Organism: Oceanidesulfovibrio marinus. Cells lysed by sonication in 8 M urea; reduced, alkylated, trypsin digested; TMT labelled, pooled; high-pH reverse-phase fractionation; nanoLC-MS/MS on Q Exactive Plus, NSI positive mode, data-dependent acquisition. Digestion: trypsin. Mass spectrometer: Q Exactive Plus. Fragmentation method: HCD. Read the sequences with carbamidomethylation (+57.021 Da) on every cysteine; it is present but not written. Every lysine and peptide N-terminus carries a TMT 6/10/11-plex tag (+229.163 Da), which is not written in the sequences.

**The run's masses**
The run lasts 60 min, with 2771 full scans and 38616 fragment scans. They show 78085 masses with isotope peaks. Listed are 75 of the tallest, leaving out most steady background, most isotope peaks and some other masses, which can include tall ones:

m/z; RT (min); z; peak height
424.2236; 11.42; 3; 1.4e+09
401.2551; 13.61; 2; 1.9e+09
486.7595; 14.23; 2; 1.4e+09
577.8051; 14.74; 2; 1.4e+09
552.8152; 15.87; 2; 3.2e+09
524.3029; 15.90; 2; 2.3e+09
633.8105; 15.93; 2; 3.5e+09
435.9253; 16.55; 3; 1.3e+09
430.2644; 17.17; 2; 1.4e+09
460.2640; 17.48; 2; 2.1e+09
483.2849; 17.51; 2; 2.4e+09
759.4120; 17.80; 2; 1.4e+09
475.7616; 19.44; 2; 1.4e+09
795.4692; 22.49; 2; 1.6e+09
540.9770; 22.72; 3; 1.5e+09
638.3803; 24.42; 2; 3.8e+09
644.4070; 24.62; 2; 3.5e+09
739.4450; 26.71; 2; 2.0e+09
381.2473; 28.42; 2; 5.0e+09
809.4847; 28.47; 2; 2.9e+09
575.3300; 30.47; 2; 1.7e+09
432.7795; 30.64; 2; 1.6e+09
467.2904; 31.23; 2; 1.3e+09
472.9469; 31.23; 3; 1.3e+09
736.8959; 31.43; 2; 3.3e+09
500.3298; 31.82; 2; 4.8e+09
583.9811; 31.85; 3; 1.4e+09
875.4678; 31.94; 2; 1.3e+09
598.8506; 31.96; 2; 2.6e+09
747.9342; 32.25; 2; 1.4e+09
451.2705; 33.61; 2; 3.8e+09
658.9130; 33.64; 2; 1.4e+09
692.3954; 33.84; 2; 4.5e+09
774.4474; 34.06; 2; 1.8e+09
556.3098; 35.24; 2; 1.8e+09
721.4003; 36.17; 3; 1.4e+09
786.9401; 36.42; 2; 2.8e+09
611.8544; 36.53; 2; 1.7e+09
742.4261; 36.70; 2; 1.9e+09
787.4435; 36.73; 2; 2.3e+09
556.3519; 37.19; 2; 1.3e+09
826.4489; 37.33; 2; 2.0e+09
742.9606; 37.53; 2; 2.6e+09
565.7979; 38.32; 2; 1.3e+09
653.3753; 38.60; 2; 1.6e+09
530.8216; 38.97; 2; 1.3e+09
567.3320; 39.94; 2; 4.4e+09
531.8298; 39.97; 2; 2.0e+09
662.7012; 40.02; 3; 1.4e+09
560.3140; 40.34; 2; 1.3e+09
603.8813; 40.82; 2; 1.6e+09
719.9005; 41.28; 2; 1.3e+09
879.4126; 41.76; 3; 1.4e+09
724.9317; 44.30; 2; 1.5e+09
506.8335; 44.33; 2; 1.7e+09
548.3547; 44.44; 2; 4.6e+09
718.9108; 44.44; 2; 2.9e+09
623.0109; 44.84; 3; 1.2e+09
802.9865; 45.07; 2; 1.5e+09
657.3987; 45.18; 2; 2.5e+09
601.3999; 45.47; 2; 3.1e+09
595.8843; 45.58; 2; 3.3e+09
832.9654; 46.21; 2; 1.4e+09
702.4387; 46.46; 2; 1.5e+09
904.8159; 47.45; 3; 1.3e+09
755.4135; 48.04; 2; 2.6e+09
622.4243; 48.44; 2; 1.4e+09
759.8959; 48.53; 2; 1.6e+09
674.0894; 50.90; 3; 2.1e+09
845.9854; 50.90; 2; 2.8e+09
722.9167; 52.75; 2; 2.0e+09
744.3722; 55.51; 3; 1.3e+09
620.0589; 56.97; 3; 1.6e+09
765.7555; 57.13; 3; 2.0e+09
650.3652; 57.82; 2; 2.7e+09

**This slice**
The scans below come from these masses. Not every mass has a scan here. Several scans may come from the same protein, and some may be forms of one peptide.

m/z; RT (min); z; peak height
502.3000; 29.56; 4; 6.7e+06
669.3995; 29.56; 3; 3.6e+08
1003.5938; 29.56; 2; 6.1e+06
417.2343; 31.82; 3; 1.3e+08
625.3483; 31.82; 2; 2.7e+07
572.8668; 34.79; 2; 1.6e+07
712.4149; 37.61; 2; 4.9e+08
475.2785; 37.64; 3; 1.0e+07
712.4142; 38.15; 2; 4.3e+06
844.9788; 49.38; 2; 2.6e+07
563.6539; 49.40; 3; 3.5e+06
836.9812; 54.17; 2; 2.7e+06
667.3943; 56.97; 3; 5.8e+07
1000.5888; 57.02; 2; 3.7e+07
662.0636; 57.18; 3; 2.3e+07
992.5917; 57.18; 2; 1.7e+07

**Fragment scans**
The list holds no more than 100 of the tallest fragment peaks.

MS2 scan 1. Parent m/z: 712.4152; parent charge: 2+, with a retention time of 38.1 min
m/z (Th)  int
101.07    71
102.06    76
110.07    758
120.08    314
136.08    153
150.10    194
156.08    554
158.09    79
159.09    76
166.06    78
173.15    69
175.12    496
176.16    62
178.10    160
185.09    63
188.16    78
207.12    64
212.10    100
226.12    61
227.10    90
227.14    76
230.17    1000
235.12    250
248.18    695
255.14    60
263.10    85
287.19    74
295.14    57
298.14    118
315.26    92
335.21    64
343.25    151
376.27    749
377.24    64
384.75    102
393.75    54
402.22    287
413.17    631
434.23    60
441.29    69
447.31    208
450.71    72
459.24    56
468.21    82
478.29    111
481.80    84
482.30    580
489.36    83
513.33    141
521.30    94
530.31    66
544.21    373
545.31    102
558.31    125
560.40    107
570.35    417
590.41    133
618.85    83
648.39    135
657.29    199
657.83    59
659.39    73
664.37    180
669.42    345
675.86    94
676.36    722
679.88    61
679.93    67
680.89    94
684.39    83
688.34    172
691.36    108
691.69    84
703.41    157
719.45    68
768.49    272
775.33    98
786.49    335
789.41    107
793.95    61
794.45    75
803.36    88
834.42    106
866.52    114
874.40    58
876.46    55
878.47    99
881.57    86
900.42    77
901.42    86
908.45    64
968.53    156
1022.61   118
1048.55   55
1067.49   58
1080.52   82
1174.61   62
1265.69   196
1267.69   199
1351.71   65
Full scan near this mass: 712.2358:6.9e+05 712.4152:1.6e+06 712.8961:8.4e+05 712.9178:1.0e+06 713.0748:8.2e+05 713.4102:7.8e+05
What each peak is:
| m/z | ion |
|---|---|
| 376.27 | y(1) +K |
| 489.36 | y(2) +L |
| 590.41 | y(3) +T |
| 719.45 | y(4) +E |
| 866.52 | y(5) +F |
| 1022.61 | y(7) +GV |
| 287.19 | b(1) +G |
| 402.22 | b(2) +D |
| 459.24 | b(3) +G |
| 558.31 | b(4) +V |
| 834.42 | b(6) +FE |
| 1048.55 | b(8) +TL |
| 530.31 | a(4) |
| 703.41 | prec-H2O(2+) |
| 102.06 | immonium E |
| 120.08 | immonium F |
| 230.17 | whole tag |
First choice: GDGVFETLK, probable
Protein: Aminodeoxychorismate lyase (E8L03_08820, A0ABX6NFM4)
Probably mixed in: ISDSEFVQLR (2+), giving y(1) 175.12, b(3) 545.31, y(7) 878.47, b(6) 908.45, y(9) 1080.52

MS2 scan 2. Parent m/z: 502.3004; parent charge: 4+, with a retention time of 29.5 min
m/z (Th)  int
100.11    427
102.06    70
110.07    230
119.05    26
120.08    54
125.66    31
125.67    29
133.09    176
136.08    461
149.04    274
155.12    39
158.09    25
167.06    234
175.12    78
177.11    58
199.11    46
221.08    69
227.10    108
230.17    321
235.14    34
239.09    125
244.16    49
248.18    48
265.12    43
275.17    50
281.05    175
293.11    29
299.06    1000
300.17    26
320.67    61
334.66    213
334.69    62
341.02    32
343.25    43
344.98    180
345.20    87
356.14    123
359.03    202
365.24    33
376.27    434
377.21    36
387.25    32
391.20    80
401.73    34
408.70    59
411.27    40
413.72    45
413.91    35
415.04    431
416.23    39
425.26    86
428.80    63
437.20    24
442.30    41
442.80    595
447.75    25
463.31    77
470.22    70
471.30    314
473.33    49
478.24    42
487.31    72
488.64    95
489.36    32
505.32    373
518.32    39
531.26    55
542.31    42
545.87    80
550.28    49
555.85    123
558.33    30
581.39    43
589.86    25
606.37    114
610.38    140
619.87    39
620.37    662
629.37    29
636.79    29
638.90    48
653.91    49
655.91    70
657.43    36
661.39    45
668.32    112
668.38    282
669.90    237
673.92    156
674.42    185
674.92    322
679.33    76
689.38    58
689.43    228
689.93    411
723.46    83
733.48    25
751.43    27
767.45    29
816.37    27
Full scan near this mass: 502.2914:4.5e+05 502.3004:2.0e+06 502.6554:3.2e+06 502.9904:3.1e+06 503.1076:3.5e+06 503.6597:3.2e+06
What each peak is:
| m/z | ion |
|---|---|
| 376.27 | y(1) +K |
| 505.32 | y(2) +E |
| 668.38 | y(3) +Y |
| 334.69 | y(3)(2+) |
| 767.45 | y(4) +V |
| 343.25 | b(1) +I |
| 442.80 | b(4)(2+) +SPK |
| 555.85 | b(6)(2+) +PE |
| 620.37 | b(7)(2+) +E |
| 669.90 | b(8)(2+) +V |
| 751.43 | b(9)(2+) +Y |
| 487.31 | y(2)-H2O |
| 244.16 | y(2)-H2O(2+) |
| 661.39 | b(8)-NH3(2+) |
| 356.14 | internal PEE |
| 102.06 | immonium E |
| 136.08 | immonium Y |
| 230.17 | whole tag |
First choice: ISPKPEEVYEK, confident
Protein: Aminodeoxychorismate lyase (E8L03_08820, A0ABX6NFM4)

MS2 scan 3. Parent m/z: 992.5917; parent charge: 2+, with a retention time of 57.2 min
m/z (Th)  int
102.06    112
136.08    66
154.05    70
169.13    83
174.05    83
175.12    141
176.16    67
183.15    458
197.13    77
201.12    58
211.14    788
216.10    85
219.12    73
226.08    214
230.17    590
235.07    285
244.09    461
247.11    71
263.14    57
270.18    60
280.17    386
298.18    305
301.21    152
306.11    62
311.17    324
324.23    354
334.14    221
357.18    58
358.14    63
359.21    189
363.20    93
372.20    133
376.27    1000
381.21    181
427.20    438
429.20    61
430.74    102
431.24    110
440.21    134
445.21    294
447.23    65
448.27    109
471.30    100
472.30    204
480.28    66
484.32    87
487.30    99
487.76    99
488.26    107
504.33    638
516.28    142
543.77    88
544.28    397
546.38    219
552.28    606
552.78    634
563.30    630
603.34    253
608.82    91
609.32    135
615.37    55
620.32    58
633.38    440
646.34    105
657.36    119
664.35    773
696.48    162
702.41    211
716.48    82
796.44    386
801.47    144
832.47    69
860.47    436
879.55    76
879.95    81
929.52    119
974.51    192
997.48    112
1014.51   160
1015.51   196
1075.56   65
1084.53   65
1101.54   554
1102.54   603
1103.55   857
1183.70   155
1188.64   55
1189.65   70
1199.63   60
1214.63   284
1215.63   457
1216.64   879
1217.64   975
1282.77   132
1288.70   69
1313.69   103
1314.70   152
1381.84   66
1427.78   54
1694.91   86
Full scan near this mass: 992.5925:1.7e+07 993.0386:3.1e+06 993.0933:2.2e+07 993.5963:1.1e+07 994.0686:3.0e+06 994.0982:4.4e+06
What each peak is:
| m/z | ion |
|---|---|
| 175.12 | y(1) +R |
| 484.32 | y(4) +PLV |
| 696.48 | y(6) +VL |
| 1183.70 | y(11) |
| 1282.77 | y(12) +V |
| 1381.84 | y(13) +V |
| 359.21 | b(1) +E |
| 472.30 | b(2) +L |
| 603.34 | b(3) +M |
| 702.41 | b(4) +V |
| 801.47 | b(5) +V |
| 1288.70 | b(10) |
| 633.38 | y(12)-NH3(2+) |
| 102.06 | immonium E |
| 230.17 | whole tag |
First choice: ELMVVGTTLDVLPLVR, probable
Protein: Aminodeoxychorismate lyase (E8L03_08820, A0ABX6NFM4)

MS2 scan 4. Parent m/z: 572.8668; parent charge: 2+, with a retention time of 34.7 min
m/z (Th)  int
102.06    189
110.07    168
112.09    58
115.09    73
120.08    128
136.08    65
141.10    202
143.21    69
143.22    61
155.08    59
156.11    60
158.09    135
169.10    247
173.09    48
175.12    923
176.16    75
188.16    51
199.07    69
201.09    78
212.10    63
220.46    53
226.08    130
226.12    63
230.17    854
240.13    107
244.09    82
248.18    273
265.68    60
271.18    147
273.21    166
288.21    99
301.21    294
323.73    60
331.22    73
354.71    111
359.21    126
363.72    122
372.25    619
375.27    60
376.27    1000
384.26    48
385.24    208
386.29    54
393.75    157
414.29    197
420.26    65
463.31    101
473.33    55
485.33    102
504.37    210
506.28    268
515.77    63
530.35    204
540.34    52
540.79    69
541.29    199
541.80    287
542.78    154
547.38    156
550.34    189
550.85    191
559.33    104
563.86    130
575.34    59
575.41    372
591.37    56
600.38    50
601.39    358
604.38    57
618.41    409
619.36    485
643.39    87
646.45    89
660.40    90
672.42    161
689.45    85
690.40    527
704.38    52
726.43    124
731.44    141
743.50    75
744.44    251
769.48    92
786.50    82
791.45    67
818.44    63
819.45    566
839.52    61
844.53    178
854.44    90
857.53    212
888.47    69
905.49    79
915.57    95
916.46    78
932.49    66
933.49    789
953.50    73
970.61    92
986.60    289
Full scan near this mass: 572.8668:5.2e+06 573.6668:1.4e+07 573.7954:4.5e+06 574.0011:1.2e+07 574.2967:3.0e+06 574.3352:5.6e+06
What each peak is:
| m/z | ion |
|---|---|
| 175.12 | y(1) +R |
| 288.21 | y(2) +L |
| 660.40 | y(6) |
| 731.44 | y(7) +A |
| 844.53 | y(8) +L |
| 301.21 | b(1) +A |
| 414.29 | b(2) +L |
| 485.33 | b(3) +A |
| 643.39 | b(5) +GT |
| 744.44 | b(6) +T |
| 857.53 | b(7) +L |
| 970.61 | b(8) +L |
| 158.09 | y(1)-NH3 |
| 271.18 | y(2)-NH3 |
| 384.26 | y(3)-NH3 |
| 726.43 | b(6)-H2O |
| 839.52 | b(7)-H2O |
| 273.21 | a(1) |
| 386.29 | a(2) |
| 563.86 | prec-H2O(2+) |
| 112.09 | immonium R-NH3 |
| 230.17 | whole tag |
First choice: ALAGTTLLR, confident
Protein: Aminodeoxychorismate lyase (E8L03_08820, A0ABX6NFM4)

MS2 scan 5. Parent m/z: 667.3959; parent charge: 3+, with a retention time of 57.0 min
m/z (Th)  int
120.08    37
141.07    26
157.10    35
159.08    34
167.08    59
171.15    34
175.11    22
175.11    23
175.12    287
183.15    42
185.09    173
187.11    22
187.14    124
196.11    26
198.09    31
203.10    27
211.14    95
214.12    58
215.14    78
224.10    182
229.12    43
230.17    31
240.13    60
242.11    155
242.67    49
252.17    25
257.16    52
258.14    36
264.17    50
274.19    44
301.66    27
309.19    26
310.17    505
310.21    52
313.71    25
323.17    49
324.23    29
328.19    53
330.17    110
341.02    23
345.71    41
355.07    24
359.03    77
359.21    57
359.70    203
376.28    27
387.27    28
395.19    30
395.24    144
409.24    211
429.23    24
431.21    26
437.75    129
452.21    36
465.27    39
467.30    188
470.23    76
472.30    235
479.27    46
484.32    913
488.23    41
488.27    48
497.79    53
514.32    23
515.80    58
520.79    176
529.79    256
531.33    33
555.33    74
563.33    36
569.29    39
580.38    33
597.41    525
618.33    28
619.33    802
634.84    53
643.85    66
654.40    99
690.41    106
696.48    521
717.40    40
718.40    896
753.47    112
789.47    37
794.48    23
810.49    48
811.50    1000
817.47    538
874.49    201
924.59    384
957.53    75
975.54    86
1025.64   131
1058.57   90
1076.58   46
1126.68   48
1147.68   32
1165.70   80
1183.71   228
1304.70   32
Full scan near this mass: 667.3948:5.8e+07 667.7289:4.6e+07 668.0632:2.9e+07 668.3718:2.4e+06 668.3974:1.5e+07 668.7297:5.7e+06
Compared with scan 3, the neutral mass is about 16.00 Da heavier. Shared peaks include that scan's b(1), b(2), y(1), y(4), y(6) and y(11). Shifted by that mass: scan 3's b(3) to 619.33, b(4) to 718.40, b(5) to 817.47, b(10) to 1304.70.
What each peak is:
| m/z | ion |
|---|---|
| 175.12 | y(1) +R |
| 274.19 | y(2) +V |
| 387.27 | y(3) +L |
| 484.32 | y(4) +P |
| 242.67 | y(4)(2+) |
| 597.41 | y(5) +L |
| 696.48 | y(6) +V |
| 811.50 | y(7) +D |
| 924.59 | y(8) +L |
| 1025.64 | y(9) +T |
| 1126.68 | y(10) +T |
| 1183.71 | y(11) +G |
| 359.21 | b(1) +E |
| 472.30 | b(2) +L |
| 619.33 | b(3) +M[Oxidation] |
| 718.40 | b(4) +V |
| 817.47 | b(5) +V |
| 874.49 | b(6) +G |
| 975.54 | b(7) +T |
| 1076.58 | b(8) +T |
| 1304.70 | b(10) +LD |
| 257.16 | y(2)-NH3 |
| 467.30 | y(4)-NH3 |
| 580.38 | y(5)-NH3 |
| 794.48 | y(7)-NH3 |
| 555.33 | y(10)-NH3(2+) |
| 1165.70 | y(11)-H2O |
| 654.40 | b(4)-CH4SO |
| 753.47 | b(5)-CH4SO |
| 810.49 | b(6)-CH4SO |
| 957.53 | b(7)-H2O |
| 1058.57 | b(8)-H2O |
| 690.41 | a(4) |
| 789.47 | a(5) |
| 141.07 | internal GT-H2O |
| 157.10 | internal VG |
| 159.08 | internal GT |
| 175.11 | internal TT-CO |
| 183.15 | internal LP-CO |
| 185.09 | internal TT-H2O |
| 187.14 | internal TL-CO |
| 203.10 | internal TT |
| 211.14 | internal LP |
| 215.14 | internal TL |
| 229.12 | internal LD |
| 240.13 | internal VGT-H2O |
| 258.14 | internal VGT |
| 310.21 | internal VLP |
| 324.23 | internal LPL |
| 328.19 | internal LDV |
| 330.17 | internal TLD |
| 429.23 | internal TLDV |
| 431.21 | internal TTLD |
| 230.17 | whole tag |
First choice: ELM[Oxidation]VVGTTLDVLPLVR, confident
Protein: Aminodeoxychorismate lyase (E8L03_08820, A0ABX6NFM4)

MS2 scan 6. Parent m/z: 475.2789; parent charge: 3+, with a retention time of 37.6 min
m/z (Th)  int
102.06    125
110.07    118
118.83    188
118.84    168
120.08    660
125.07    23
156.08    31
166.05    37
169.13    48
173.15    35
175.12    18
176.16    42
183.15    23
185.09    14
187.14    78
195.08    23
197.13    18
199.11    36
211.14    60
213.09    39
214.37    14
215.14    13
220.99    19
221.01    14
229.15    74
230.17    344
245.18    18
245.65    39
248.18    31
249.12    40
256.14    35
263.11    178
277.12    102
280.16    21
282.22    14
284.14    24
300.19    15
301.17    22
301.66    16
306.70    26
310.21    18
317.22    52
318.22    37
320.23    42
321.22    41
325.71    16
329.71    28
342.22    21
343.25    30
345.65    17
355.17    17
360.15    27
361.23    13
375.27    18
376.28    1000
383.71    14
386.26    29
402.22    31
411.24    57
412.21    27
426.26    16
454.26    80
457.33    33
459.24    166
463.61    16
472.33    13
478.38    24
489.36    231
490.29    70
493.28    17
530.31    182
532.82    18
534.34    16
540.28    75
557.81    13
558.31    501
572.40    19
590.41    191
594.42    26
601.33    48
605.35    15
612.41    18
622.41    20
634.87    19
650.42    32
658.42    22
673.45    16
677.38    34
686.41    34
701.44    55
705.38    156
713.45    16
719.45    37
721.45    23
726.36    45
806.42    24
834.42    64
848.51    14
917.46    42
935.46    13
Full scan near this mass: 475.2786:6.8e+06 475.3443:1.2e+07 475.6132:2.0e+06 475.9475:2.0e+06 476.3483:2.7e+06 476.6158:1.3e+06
The same neutral mass as scan 1, at another charge and at about the same time. The peaks in common include that scan's b(2), b(3), b(4), b(6), y(1), y(2), y(3) and y(4).
What each peak is:
| m/z | ion |
|---|---|
| 376.28 | y(1) +K |
| 489.36 | y(2) +L |
| 245.18 | y(2)(2+) |
| 590.41 | y(3) +T |
| 719.45 | y(4) +E |
| 402.22 | b(2) +GD |
| 459.24 | b(3) +G |
| 558.31 | b(4) +V |
| 705.38 | b(5) +F |
| 834.42 | b(6) +E |
| 935.46 | b(7) +T |
| 472.33 | y(2)-NH3 |
| 572.40 | y(3)-H2O |
| 701.44 | y(4)-H2O |
| 848.51 | y(5)-H2O |
| 917.46 | b(7)-H2O |
| 530.31 | a(4) |
| 677.38 | a(5) |
| 806.42 | a(6) |
| 187.14 | internal TL-CO |
| 197.13 | internal TL-H2O |
| 215.14 | internal TL |
| 249.12 | internal FE-CO |
| 277.12 | internal FE |
| 102.06 | immonium E |
| 120.08 | immonium F |
| 230.17 | whole tag |
First choice: GDGVFETLK, confident
Protein: Aminodeoxychorismate lyase (E8L03_08820, A0ABX6NFM4)

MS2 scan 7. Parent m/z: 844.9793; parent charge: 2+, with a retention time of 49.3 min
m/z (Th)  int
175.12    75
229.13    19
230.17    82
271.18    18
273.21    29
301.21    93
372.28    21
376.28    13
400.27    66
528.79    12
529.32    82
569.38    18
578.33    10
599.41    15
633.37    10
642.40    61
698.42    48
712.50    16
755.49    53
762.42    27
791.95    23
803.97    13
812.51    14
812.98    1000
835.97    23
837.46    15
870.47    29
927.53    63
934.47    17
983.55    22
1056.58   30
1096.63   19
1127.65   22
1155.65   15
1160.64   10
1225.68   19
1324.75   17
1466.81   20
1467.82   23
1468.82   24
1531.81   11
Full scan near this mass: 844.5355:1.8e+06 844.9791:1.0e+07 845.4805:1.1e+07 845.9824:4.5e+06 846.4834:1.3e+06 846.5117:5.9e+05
What each peak is:
| m/z | ion |
|---|---|
| 175.12 | y(1) +R |
| 633.37 | y(5) |
| 762.42 | y(6) +E |
| 934.47 | y(8) +GD |
| 1160.64 | y(10) +LL |
| 301.21 | b(1) +A |
| 400.27 | b(2) +V |
| 529.32 | b(3) +E |
| 642.40 | b(4) +L |
| 755.49 | b(5) +L |
| 812.51 | b(6) +G |
| 927.53 | b(7) +D |
| 1056.58 | b(8) +E |
| 1155.65 | b(9) +V |
| 271.18 | y(2)-NH3 |
| 569.38 | y(5)-CH4SO |
| 698.42 | y(6)-CH4SO |
| 870.47 | y(8)-CH4SO |
| 983.55 | y(9)-CH4SO |
| 1096.63 | y(10)-CH4SO |
| 1225.68 | y(11)-CH4SO |
| 1324.75 | y(12)-CH4SO |
| 273.21 | a(1) |
| 372.28 | a(2) |
| 1127.65 | a(9) |
| 812.98 | prec-CH4SO(2+) |
| 835.97 | prec-H2O(2+) |
| 230.17 | whole tag |
First choice: AVELLGDEVM[Oxidation]VLR, confident
Protein: Aminodeoxychorismate lyase (E8L03_08820, A0ABX6NFM4)

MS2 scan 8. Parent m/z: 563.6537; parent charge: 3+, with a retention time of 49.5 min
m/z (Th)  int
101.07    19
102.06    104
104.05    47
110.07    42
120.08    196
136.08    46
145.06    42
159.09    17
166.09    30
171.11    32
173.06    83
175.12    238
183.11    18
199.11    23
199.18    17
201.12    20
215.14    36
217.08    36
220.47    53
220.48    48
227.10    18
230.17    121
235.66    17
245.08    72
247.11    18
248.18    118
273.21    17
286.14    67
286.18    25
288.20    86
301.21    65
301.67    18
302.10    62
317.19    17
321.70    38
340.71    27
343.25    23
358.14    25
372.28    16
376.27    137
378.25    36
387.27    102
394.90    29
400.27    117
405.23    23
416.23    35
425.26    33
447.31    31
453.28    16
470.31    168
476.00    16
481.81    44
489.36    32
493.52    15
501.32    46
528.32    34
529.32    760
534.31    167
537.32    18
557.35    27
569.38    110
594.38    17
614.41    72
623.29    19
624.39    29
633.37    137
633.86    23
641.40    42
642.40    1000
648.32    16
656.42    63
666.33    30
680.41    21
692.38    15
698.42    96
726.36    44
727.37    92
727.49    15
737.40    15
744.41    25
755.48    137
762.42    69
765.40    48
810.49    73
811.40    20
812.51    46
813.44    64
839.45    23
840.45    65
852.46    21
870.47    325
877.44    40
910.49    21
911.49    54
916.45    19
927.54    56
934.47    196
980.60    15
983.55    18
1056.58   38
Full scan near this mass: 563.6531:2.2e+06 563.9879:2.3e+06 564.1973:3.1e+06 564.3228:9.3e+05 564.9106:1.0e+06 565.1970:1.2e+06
The same neutral mass as scan 7, at another charge and at about the same time. The peaks in common include that scan's b(5), b(6), b(7), b(8), y(1), y(5), y(6) and y(8).
What each peak is:
| m/z | ion |
|---|---|
| 175.12 | y(1) +R |
| 288.20 | y(2) +L |
| 387.27 | y(3) +V |
| 534.31 | y(4) +M[Oxidation] |
| 633.37 | y(5) +V |
| 317.19 | y(5)(2+) |
| 762.42 | y(6) +E |
| 877.44 | y(7) +D |
| 934.47 | y(8) +G |
| 301.21 | b(1) +A |
| 400.27 | b(2) +V |
| 529.32 | b(3) +E |
| 642.40 | b(4) +L |
| 755.48 | b(5) +L |
| 812.51 | b(6) +G |
| 927.54 | b(7) +D |
| 1056.58 | b(8) +E |
| 470.31 | y(4)-CH4SO |
| 569.38 | y(5)-CH4SO |
| 698.42 | y(6)-CH4SO |
| 744.41 | y(6)-H2O |
| 813.44 | y(7)-CH4SO |
| 870.47 | y(8)-CH4SO |
| 916.45 | y(8)-H2O |
| 983.55 | y(9)-CH4SO |
| 624.39 | b(4)-H2O |
| 273.21 | a(1) |
| 372.28 | a(2) |
| 501.32 | a(3) |
| 614.41 | a(4) |
| 727.49 | a(5) |
| 145.06 | internal GD-CO |
| 171.11 | internal LG |
| 173.06 | internal GD |
| 217.08 | internal DE-CO |
| 245.08 | internal DE |
| 247.11 | internal VM[Oxidation] |
| 286.14 | internal LGD |
| 302.10 | internal GDE |
| 102.06 | immonium E |
| 104.05 | immonium M |
| 230.17 | whole tag |
First choice: AVELLGDEVM[Oxidation]VLR, confident
Protein: Aminodeoxychorismate lyase (E8L03_08820, A0ABX6NFM4)

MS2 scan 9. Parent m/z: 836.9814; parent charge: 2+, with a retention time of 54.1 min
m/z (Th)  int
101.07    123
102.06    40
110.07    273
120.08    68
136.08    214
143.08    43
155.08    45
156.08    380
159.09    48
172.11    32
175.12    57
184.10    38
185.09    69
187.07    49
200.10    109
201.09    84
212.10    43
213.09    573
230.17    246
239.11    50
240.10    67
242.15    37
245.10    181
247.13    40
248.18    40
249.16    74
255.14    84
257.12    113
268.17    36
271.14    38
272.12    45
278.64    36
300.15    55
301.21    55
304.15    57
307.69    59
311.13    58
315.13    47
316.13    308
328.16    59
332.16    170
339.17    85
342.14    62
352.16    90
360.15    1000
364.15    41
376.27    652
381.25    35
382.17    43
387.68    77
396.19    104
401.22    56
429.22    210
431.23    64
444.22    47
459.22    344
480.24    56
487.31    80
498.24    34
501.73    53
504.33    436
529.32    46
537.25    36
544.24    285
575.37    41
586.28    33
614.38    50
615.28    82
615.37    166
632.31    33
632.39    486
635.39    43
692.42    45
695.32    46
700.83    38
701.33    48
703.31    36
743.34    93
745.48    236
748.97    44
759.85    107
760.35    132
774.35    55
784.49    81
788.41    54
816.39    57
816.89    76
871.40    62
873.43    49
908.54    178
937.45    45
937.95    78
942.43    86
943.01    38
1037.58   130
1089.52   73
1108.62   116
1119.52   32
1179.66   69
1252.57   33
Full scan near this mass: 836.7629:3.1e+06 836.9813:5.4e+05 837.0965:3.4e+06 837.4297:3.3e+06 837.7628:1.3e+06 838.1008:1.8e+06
Against scan 8, this peptide measures about 15.99 Da lighter. Shared peaks include scan 8's b(1), b(3) and y(1).
What each peak is:
| m/z | ion |
|---|---|
| 175.12 | y(1) +R |
| 431.23 | y(7)(2+) |
| 301.21 | b(1) +A |
| 529.32 | b(3) +VE |
| 102.06 | immonium E |
| 230.17 | whole tag |
First choice: AVELLGDEVMVLR, probable
Protein: Aminodeoxychorismate lyase (E8L03_08820, A0ABX6NFM4)

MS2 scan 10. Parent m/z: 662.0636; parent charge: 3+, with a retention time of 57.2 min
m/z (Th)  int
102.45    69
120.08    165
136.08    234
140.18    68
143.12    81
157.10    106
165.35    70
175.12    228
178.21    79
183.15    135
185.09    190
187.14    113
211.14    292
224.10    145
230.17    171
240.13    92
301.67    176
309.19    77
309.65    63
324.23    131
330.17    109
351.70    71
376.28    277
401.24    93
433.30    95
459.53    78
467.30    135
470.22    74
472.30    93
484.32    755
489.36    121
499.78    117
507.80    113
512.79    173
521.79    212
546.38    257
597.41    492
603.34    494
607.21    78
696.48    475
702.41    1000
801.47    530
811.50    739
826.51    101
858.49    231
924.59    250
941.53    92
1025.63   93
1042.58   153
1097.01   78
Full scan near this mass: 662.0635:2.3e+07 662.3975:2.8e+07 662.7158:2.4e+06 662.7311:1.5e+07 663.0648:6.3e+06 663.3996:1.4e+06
Same neutral mass as scan 3, in a different charge state and at about the same time. Recurring here: that scan's b(2), b(3), b(4), b(5), y(1), y(4) and y(6).
What each peak is:
| m/z | ion |
|---|---|
| 175.12 | y(1) +R |
| 484.32 | y(4) +PLV |
| 597.41 | y(5) +L |
| 696.48 | y(6) +V |
| 811.50 | y(7) +D |
| 924.59 | y(8) +L |
| 1025.63 | y(9) +T |
| 472.30 | b(2) +EL |
| 603.34 | b(3) +M |
| 702.41 | b(4) +V |
| 801.47 | b(5) +V |
| 858.49 | b(6) +G |
| 467.30 | y(4)-NH3 |
| 941.53 | b(7)-H2O |
| 1042.58 | b(8)-H2O |
| 157.10 | internal VG |
| 183.15 | internal LP-CO |
| 211.14 | internal LP |
| 324.23 | internal LPL |
| 330.17 | internal TLD |
| 230.17 | whole tag |
First choice: ELMVVGTTLDVLPLVR, confident
Protein: Aminodeoxychorismate lyase (E8L03_08820, A0ABX6NFM4)

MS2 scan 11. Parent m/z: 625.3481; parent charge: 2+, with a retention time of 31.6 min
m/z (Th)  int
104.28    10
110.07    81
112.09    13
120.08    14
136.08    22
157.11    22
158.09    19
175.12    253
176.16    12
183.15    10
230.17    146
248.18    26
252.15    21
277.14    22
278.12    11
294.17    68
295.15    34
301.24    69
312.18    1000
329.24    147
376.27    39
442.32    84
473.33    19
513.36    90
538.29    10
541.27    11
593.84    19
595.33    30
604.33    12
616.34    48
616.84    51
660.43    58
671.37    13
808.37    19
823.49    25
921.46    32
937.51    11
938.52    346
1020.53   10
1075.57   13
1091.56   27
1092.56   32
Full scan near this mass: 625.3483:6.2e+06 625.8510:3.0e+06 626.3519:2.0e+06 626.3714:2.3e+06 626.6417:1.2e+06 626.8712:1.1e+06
What each peak is:
| m/z | ion |
|---|---|
| 175.12 | y(1) +R |
| 312.18 | y(2) +H |
| 808.37 | y(6) |
| 921.46 | y(7) +L |
| 329.24 | b(1) +V |
| 442.32 | b(2) +L |
| 513.36 | b(3) +A |
| 660.43 | b(4) +F |
| 823.49 | b(5) +Y |
| 938.52 | b(6) +D |
| 1075.57 | b(7) +H |
| 538.29 | b(7)(2+) |
| 157.11 | y(1)-H2O |
| 158.09 | y(1)-NH3 |
| 294.17 | y(2)-H2O |
| 295.15 | y(2)-NH3 |
| 301.24 | a(1) |
| 616.34 | prec-H2O(2+) |
| 616.84 | prec-NH3(2+) |
| 110.07 | immonium H |
| 112.09 | immonium R-NH3 |
| 120.08 | immonium F |
| 136.08 | immonium Y |
| 230.17 | whole tag |
First choice: VLAFYDHR, confident
Protein: Aminodeoxychorismate lyase (E8L03_08820, A0ABX6NFM4)

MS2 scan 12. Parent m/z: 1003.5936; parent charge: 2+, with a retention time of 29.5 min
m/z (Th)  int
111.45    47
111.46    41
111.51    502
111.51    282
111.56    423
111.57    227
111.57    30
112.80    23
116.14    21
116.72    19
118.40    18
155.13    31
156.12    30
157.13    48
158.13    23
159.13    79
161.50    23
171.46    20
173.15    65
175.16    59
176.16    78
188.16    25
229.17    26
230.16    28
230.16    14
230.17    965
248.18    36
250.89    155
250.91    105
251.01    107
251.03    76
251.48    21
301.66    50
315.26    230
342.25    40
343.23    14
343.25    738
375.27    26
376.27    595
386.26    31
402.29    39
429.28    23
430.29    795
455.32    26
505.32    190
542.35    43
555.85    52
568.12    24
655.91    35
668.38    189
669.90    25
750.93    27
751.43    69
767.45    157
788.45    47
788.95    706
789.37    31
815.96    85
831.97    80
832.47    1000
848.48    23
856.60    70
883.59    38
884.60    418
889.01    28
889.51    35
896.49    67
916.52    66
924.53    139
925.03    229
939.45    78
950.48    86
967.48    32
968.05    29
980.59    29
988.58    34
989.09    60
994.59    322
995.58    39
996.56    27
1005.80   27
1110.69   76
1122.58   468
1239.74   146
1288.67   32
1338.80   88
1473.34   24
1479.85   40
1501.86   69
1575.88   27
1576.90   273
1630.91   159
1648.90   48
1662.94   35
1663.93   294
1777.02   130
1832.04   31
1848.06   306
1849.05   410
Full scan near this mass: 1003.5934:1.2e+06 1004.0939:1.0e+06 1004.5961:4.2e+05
Same neutral mass as scan 2, at another charge and at about the same time. The peaks in common include that scan's b(1), b(6)(2+), b(8)(2+), b(9)(2+), y(1), y(2), y(3) and y(4).
What each peak is:
| m/z | ion |
|---|---|
| 376.27 | y(1) +K |
| 505.32 | y(2) +E |
| 668.38 | y(3) +Y |
| 767.45 | y(4) +V |
| 896.49 | y(5) +E |
| 1122.58 | y(7) +PE |
| 1479.85 | y(8) +K |
| 1576.90 | y(9) +P |
| 788.95 | y(9)(2+) |
| 1663.93 | y(10) +S |
| 832.47 | y(10)(2+) |
| 343.25 | b(1) +I |
| 430.29 | b(2) +S |
| 884.60 | b(4) +PK |
| 1110.69 | b(6) +PE |
| 555.85 | b(6)(2+) |
| 1239.74 | b(7) +E |
| 1338.80 | b(8) +V |
| 669.90 | b(8)(2+) |
| 1501.86 | b(9) +Y |
| 751.43 | b(9)(2+) |
| 1630.91 | b(10) +E |
| 815.96 | b(10)(2+) |
| 315.26 | a(1) |
| 402.29 | a(2) |
| 856.60 | a(4) |
| 994.59 | prec-H2O(2+) |
| 455.32 | internal PK |
| 542.35 | internal SPK |
| 230.17 | whole tag |
First choice: ISPKPEEVYEK, confident
Protein: Aminodeoxychorismate lyase (E8L03_08820, A0ABX6NFM4)

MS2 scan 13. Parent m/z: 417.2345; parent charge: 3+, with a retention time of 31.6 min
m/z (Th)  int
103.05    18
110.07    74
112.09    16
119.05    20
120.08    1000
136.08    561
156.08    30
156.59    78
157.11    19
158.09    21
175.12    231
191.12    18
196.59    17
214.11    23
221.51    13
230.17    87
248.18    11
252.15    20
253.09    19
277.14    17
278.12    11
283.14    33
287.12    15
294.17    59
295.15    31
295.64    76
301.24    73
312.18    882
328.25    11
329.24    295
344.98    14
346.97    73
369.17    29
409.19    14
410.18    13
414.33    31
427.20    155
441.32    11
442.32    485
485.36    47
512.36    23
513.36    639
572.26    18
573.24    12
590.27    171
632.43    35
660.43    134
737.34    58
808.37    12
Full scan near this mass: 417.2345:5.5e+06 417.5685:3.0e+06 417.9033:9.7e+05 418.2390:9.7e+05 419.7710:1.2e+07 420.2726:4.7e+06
The same neutral mass as scan 11, in a different charge state and at about the same time. Shared peaks include that scan's b(1), b(2), b(3), b(4), y(1), y(2) and y(6).
What each peak is:
| m/z | ion |
|---|---|
| 175.12 | y(1) +R |
| 312.18 | y(2) +H |
| 156.59 | y(2)(2+) |
| 427.20 | y(3) +D |
| 214.11 | y(3)(2+) |
| 590.27 | y(4) +Y |
| 295.64 | y(4)(2+) |
| 737.34 | y(5) +F |
| 369.17 | y(5)(2+) |
| 808.37 | y(6) +A |
| 329.24 | b(1) +V |
| 442.32 | b(2) +L |
| 513.36 | b(3) +A |
| 660.43 | b(4) +F |
| 157.11 | y(1)-H2O |
| 158.09 | y(1)-NH3 |
| 294.17 | y(2)-H2O |
| 295.15 | y(2)-NH3 |
| 409.19 | y(3)-H2O |
| 410.18 | y(3)-NH3 |
| 572.26 | y(4)-H2O |
| 573.24 | y(4)-NH3 |
| 287.12 | y(4)-NH3(2+) |
| 301.24 | a(1) |
| 414.33 | a(2) |
| 485.36 | a(3) |
| 632.43 | a(4) |
| 253.09 | internal DH |
| 110.07 | immonium H |
| 112.09 | immonium R-NH3 |
| 120.08 | immonium F |
| 136.08 | immonium Y |
| 230.17 | whole tag |
First choice: VLAFYDHR, confident
Protein: Aminodeoxychorismate lyase (E8L03_08820, A0ABX6NFM4)

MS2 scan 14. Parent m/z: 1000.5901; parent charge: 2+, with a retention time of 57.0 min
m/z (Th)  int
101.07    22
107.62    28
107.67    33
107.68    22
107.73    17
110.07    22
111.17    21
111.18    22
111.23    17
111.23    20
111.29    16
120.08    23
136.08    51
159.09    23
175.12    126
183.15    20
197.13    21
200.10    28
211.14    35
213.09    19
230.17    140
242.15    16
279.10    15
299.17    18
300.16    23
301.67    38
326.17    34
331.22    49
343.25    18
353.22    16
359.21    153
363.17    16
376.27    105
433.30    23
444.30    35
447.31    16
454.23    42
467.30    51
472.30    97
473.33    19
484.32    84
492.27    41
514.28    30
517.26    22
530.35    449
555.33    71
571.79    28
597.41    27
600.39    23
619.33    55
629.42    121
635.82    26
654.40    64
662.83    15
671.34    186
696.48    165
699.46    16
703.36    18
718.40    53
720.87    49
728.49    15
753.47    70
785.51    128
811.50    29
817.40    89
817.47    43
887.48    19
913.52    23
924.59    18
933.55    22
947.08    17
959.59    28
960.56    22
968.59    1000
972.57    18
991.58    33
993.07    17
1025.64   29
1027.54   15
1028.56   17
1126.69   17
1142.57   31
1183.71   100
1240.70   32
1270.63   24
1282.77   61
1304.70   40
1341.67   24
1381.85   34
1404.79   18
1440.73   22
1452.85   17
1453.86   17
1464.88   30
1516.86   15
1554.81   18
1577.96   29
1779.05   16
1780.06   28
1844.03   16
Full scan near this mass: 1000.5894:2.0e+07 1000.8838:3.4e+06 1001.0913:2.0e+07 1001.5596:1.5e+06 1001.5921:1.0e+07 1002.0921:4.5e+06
Same neutral mass as scan 5, in a different charge state and at about the same time. The peaks in common include scan 5's y(4), y(5), y(6), y(7), y(8), y(9), y(10) and y(11).
What each peak is:
| m/z | ion |
|---|---|
| 175.12 | y(1) +R |
| 484.32 | y(4) +PLV |
| 597.41 | y(5) +L |
| 696.48 | y(6) +V |
| 811.50 | y(7) +D |
| 924.59 | y(8) +L |
| 1025.64 | y(9) +T |
| 1126.69 | y(10) +T |
| 1183.71 | y(11) +G |
| 1282.77 | y(12) +V |
| 1381.85 | y(13) +V |
| 359.21 | b(1) +E |
| 472.30 | b(2) +L |
| 619.33 | b(3) +M[Oxidation] |
| 718.40 | b(4) +V |
| 817.47 | b(5) +V |
| 1304.70 | b(10) |
| 1516.86 | b(12) +VL |
| 467.30 | y(4)-NH3 |
| 555.33 | y(10)-NH3(2+) |
| 1464.88 | y(14)-CH4SO |
| 1577.96 | y(15)-CH4SO |
| 654.40 | b(4)-CH4SO |
| 753.47 | b(5)-CH4SO |
| 1240.70 | b(10)-CH4SO |
| 1452.85 | b(12)-CH4SO |
| 331.22 | a(1) |
| 444.30 | a(2) |
| 968.59 | prec-CH4SO(2+) |
| 991.58 | prec-H2O(2+) |
| 230.17 | whole tag |
| 1453.86 | b(12)-CH4SO isotope |
First choice: ELM[Oxidation]VVGTTLDVLPLVR, confident
Protein: Aminodeoxychorismate lyase (E8L03_08820, A0ABX6NFM4)

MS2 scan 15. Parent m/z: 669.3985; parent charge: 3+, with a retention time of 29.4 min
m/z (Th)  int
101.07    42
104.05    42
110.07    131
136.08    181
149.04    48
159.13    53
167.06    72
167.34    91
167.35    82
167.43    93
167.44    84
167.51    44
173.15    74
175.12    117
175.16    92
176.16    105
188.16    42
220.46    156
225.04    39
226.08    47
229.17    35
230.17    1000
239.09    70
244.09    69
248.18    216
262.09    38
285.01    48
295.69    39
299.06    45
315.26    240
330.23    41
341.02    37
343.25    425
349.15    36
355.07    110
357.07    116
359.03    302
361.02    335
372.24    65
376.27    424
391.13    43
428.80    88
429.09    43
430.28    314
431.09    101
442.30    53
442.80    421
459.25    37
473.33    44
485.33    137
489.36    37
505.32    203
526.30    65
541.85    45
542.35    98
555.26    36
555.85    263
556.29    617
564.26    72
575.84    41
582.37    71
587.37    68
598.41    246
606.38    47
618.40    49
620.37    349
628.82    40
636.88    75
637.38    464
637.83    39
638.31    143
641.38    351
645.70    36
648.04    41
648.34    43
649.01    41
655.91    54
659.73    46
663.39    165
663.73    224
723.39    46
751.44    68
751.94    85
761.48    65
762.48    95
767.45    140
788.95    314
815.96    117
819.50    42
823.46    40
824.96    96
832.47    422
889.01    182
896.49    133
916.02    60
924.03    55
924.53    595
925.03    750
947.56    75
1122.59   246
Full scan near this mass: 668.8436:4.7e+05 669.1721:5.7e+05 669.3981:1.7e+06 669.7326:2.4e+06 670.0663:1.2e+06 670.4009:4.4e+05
The same neutral mass as scan 12, in a different charge state and at about the same time. The peaks in common include that scan's b(10)(2+), y(1), y(2), y(4), y(5), y(7), y(9)(2+) and y(10)(2+).
What each peak is:
| m/z | ion |
|---|---|
| 376.27 | y(1) +K |
| 505.32 | y(2) +E |
| 767.45 | y(4) +VY |
| 896.49 | y(5) +E |
| 1122.59 | y(7) +PE |
| 788.95 | y(9)(2+) +PK |
| 526.30 | y(9)(3+) |
| 832.47 | y(10)(2+) +S |
| 343.25 | b(1) +I |
| 430.28 | b(2) +S |
| 442.80 | b(4)(2+) +PK |
| 555.85 | b(6)(2+) +PE |
| 620.37 | b(7)(2+) +E |
| 751.44 | b(9)(2+) +VY |
| 815.96 | b(10)(2+) +E |
| 823.46 | y(10)-H2O(2+) |
| 315.26 | a(1) |
| 663.39 | prec-H2O(3+) |
| 542.35 | internal SPK |
| 136.08 | immonium Y |
| 230.17 | whole tag |
| 663.73 | prec-H2O(3+) isotope |
| 751.94 | b(9)(2+) isotope |
First choice: ISPKPEEVYEK, confident
Protein: Aminodeoxychorismate lyase (E8L03_08820, A0ABX6NFM4)

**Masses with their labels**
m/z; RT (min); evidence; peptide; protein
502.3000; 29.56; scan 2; ISPKPEEVYEK; Aminodeoxychorismate lyase (A0ABX6NFM4)
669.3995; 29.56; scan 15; ISPKPEEVYEK; Aminodeoxychorismate lyase (A0ABX6NFM4)
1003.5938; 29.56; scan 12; ISPKPEEVYEK; Aminodeoxychorismate lyase (A0ABX6NFM4)
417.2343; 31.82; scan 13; VLAFYDHR; Aminodeoxychorismate lyase (A0ABX6NFM4)
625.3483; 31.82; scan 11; VLAFYDHR; Aminodeoxychorismate lyase (A0ABX6NFM4)
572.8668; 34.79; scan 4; ALAGTTLLR; Aminodeoxychorismate lyase (A0ABX6NFM4)
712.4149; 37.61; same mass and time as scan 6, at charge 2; GDGVFETLK; Aminodeoxychorismate lyase (A0ABX6NFM4)
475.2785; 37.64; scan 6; GDGVFETLK; Aminodeoxychorismate lyase (A0ABX6NFM4)
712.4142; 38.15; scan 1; GDGVFETLK; Aminodeoxychorismate lyase (A0ABX6NFM4)
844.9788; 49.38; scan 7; AVELLGDEVM[Oxidation]VLR; Aminodeoxychorismate lyase (A0ABX6NFM4)
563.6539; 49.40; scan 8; AVELLGDEVM[Oxidation]VLR; Aminodeoxychorismate lyase (A0ABX6NFM4)
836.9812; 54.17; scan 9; AVELLGDEVMVLR; Aminodeoxychorismate lyase (A0ABX6NFM4)
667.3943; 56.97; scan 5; ELM[Oxidation]VVGTTLDVLPLVR; Aminodeoxychorismate lyase (A0ABX6NFM4)
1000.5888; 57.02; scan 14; ELM[Oxidation]VVGTTLDVLPLVR; Aminodeoxychorismate lyase (A0ABX6NFM4)
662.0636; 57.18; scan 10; ELMVVGTTLDVLPLVR; Aminodeoxychorismate lyase (A0ABX6NFM4)
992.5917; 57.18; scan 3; ELMVVGTTLDVLPLVR; Aminodeoxychorismate lyase (A0ABX6NFM4)

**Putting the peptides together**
- Scans 1, 2, 3, 4, 5, 6, 7, 8, 9, 10, 11, 12, 13, 14 and 15: 6 peptides of Aminodeoxychorismate lyase (E8L03_08820, A0ABX6NFM4). These scans cover residues 26-33, 56-64, 146-156, 232-253 and 266-281 of its 316 residues.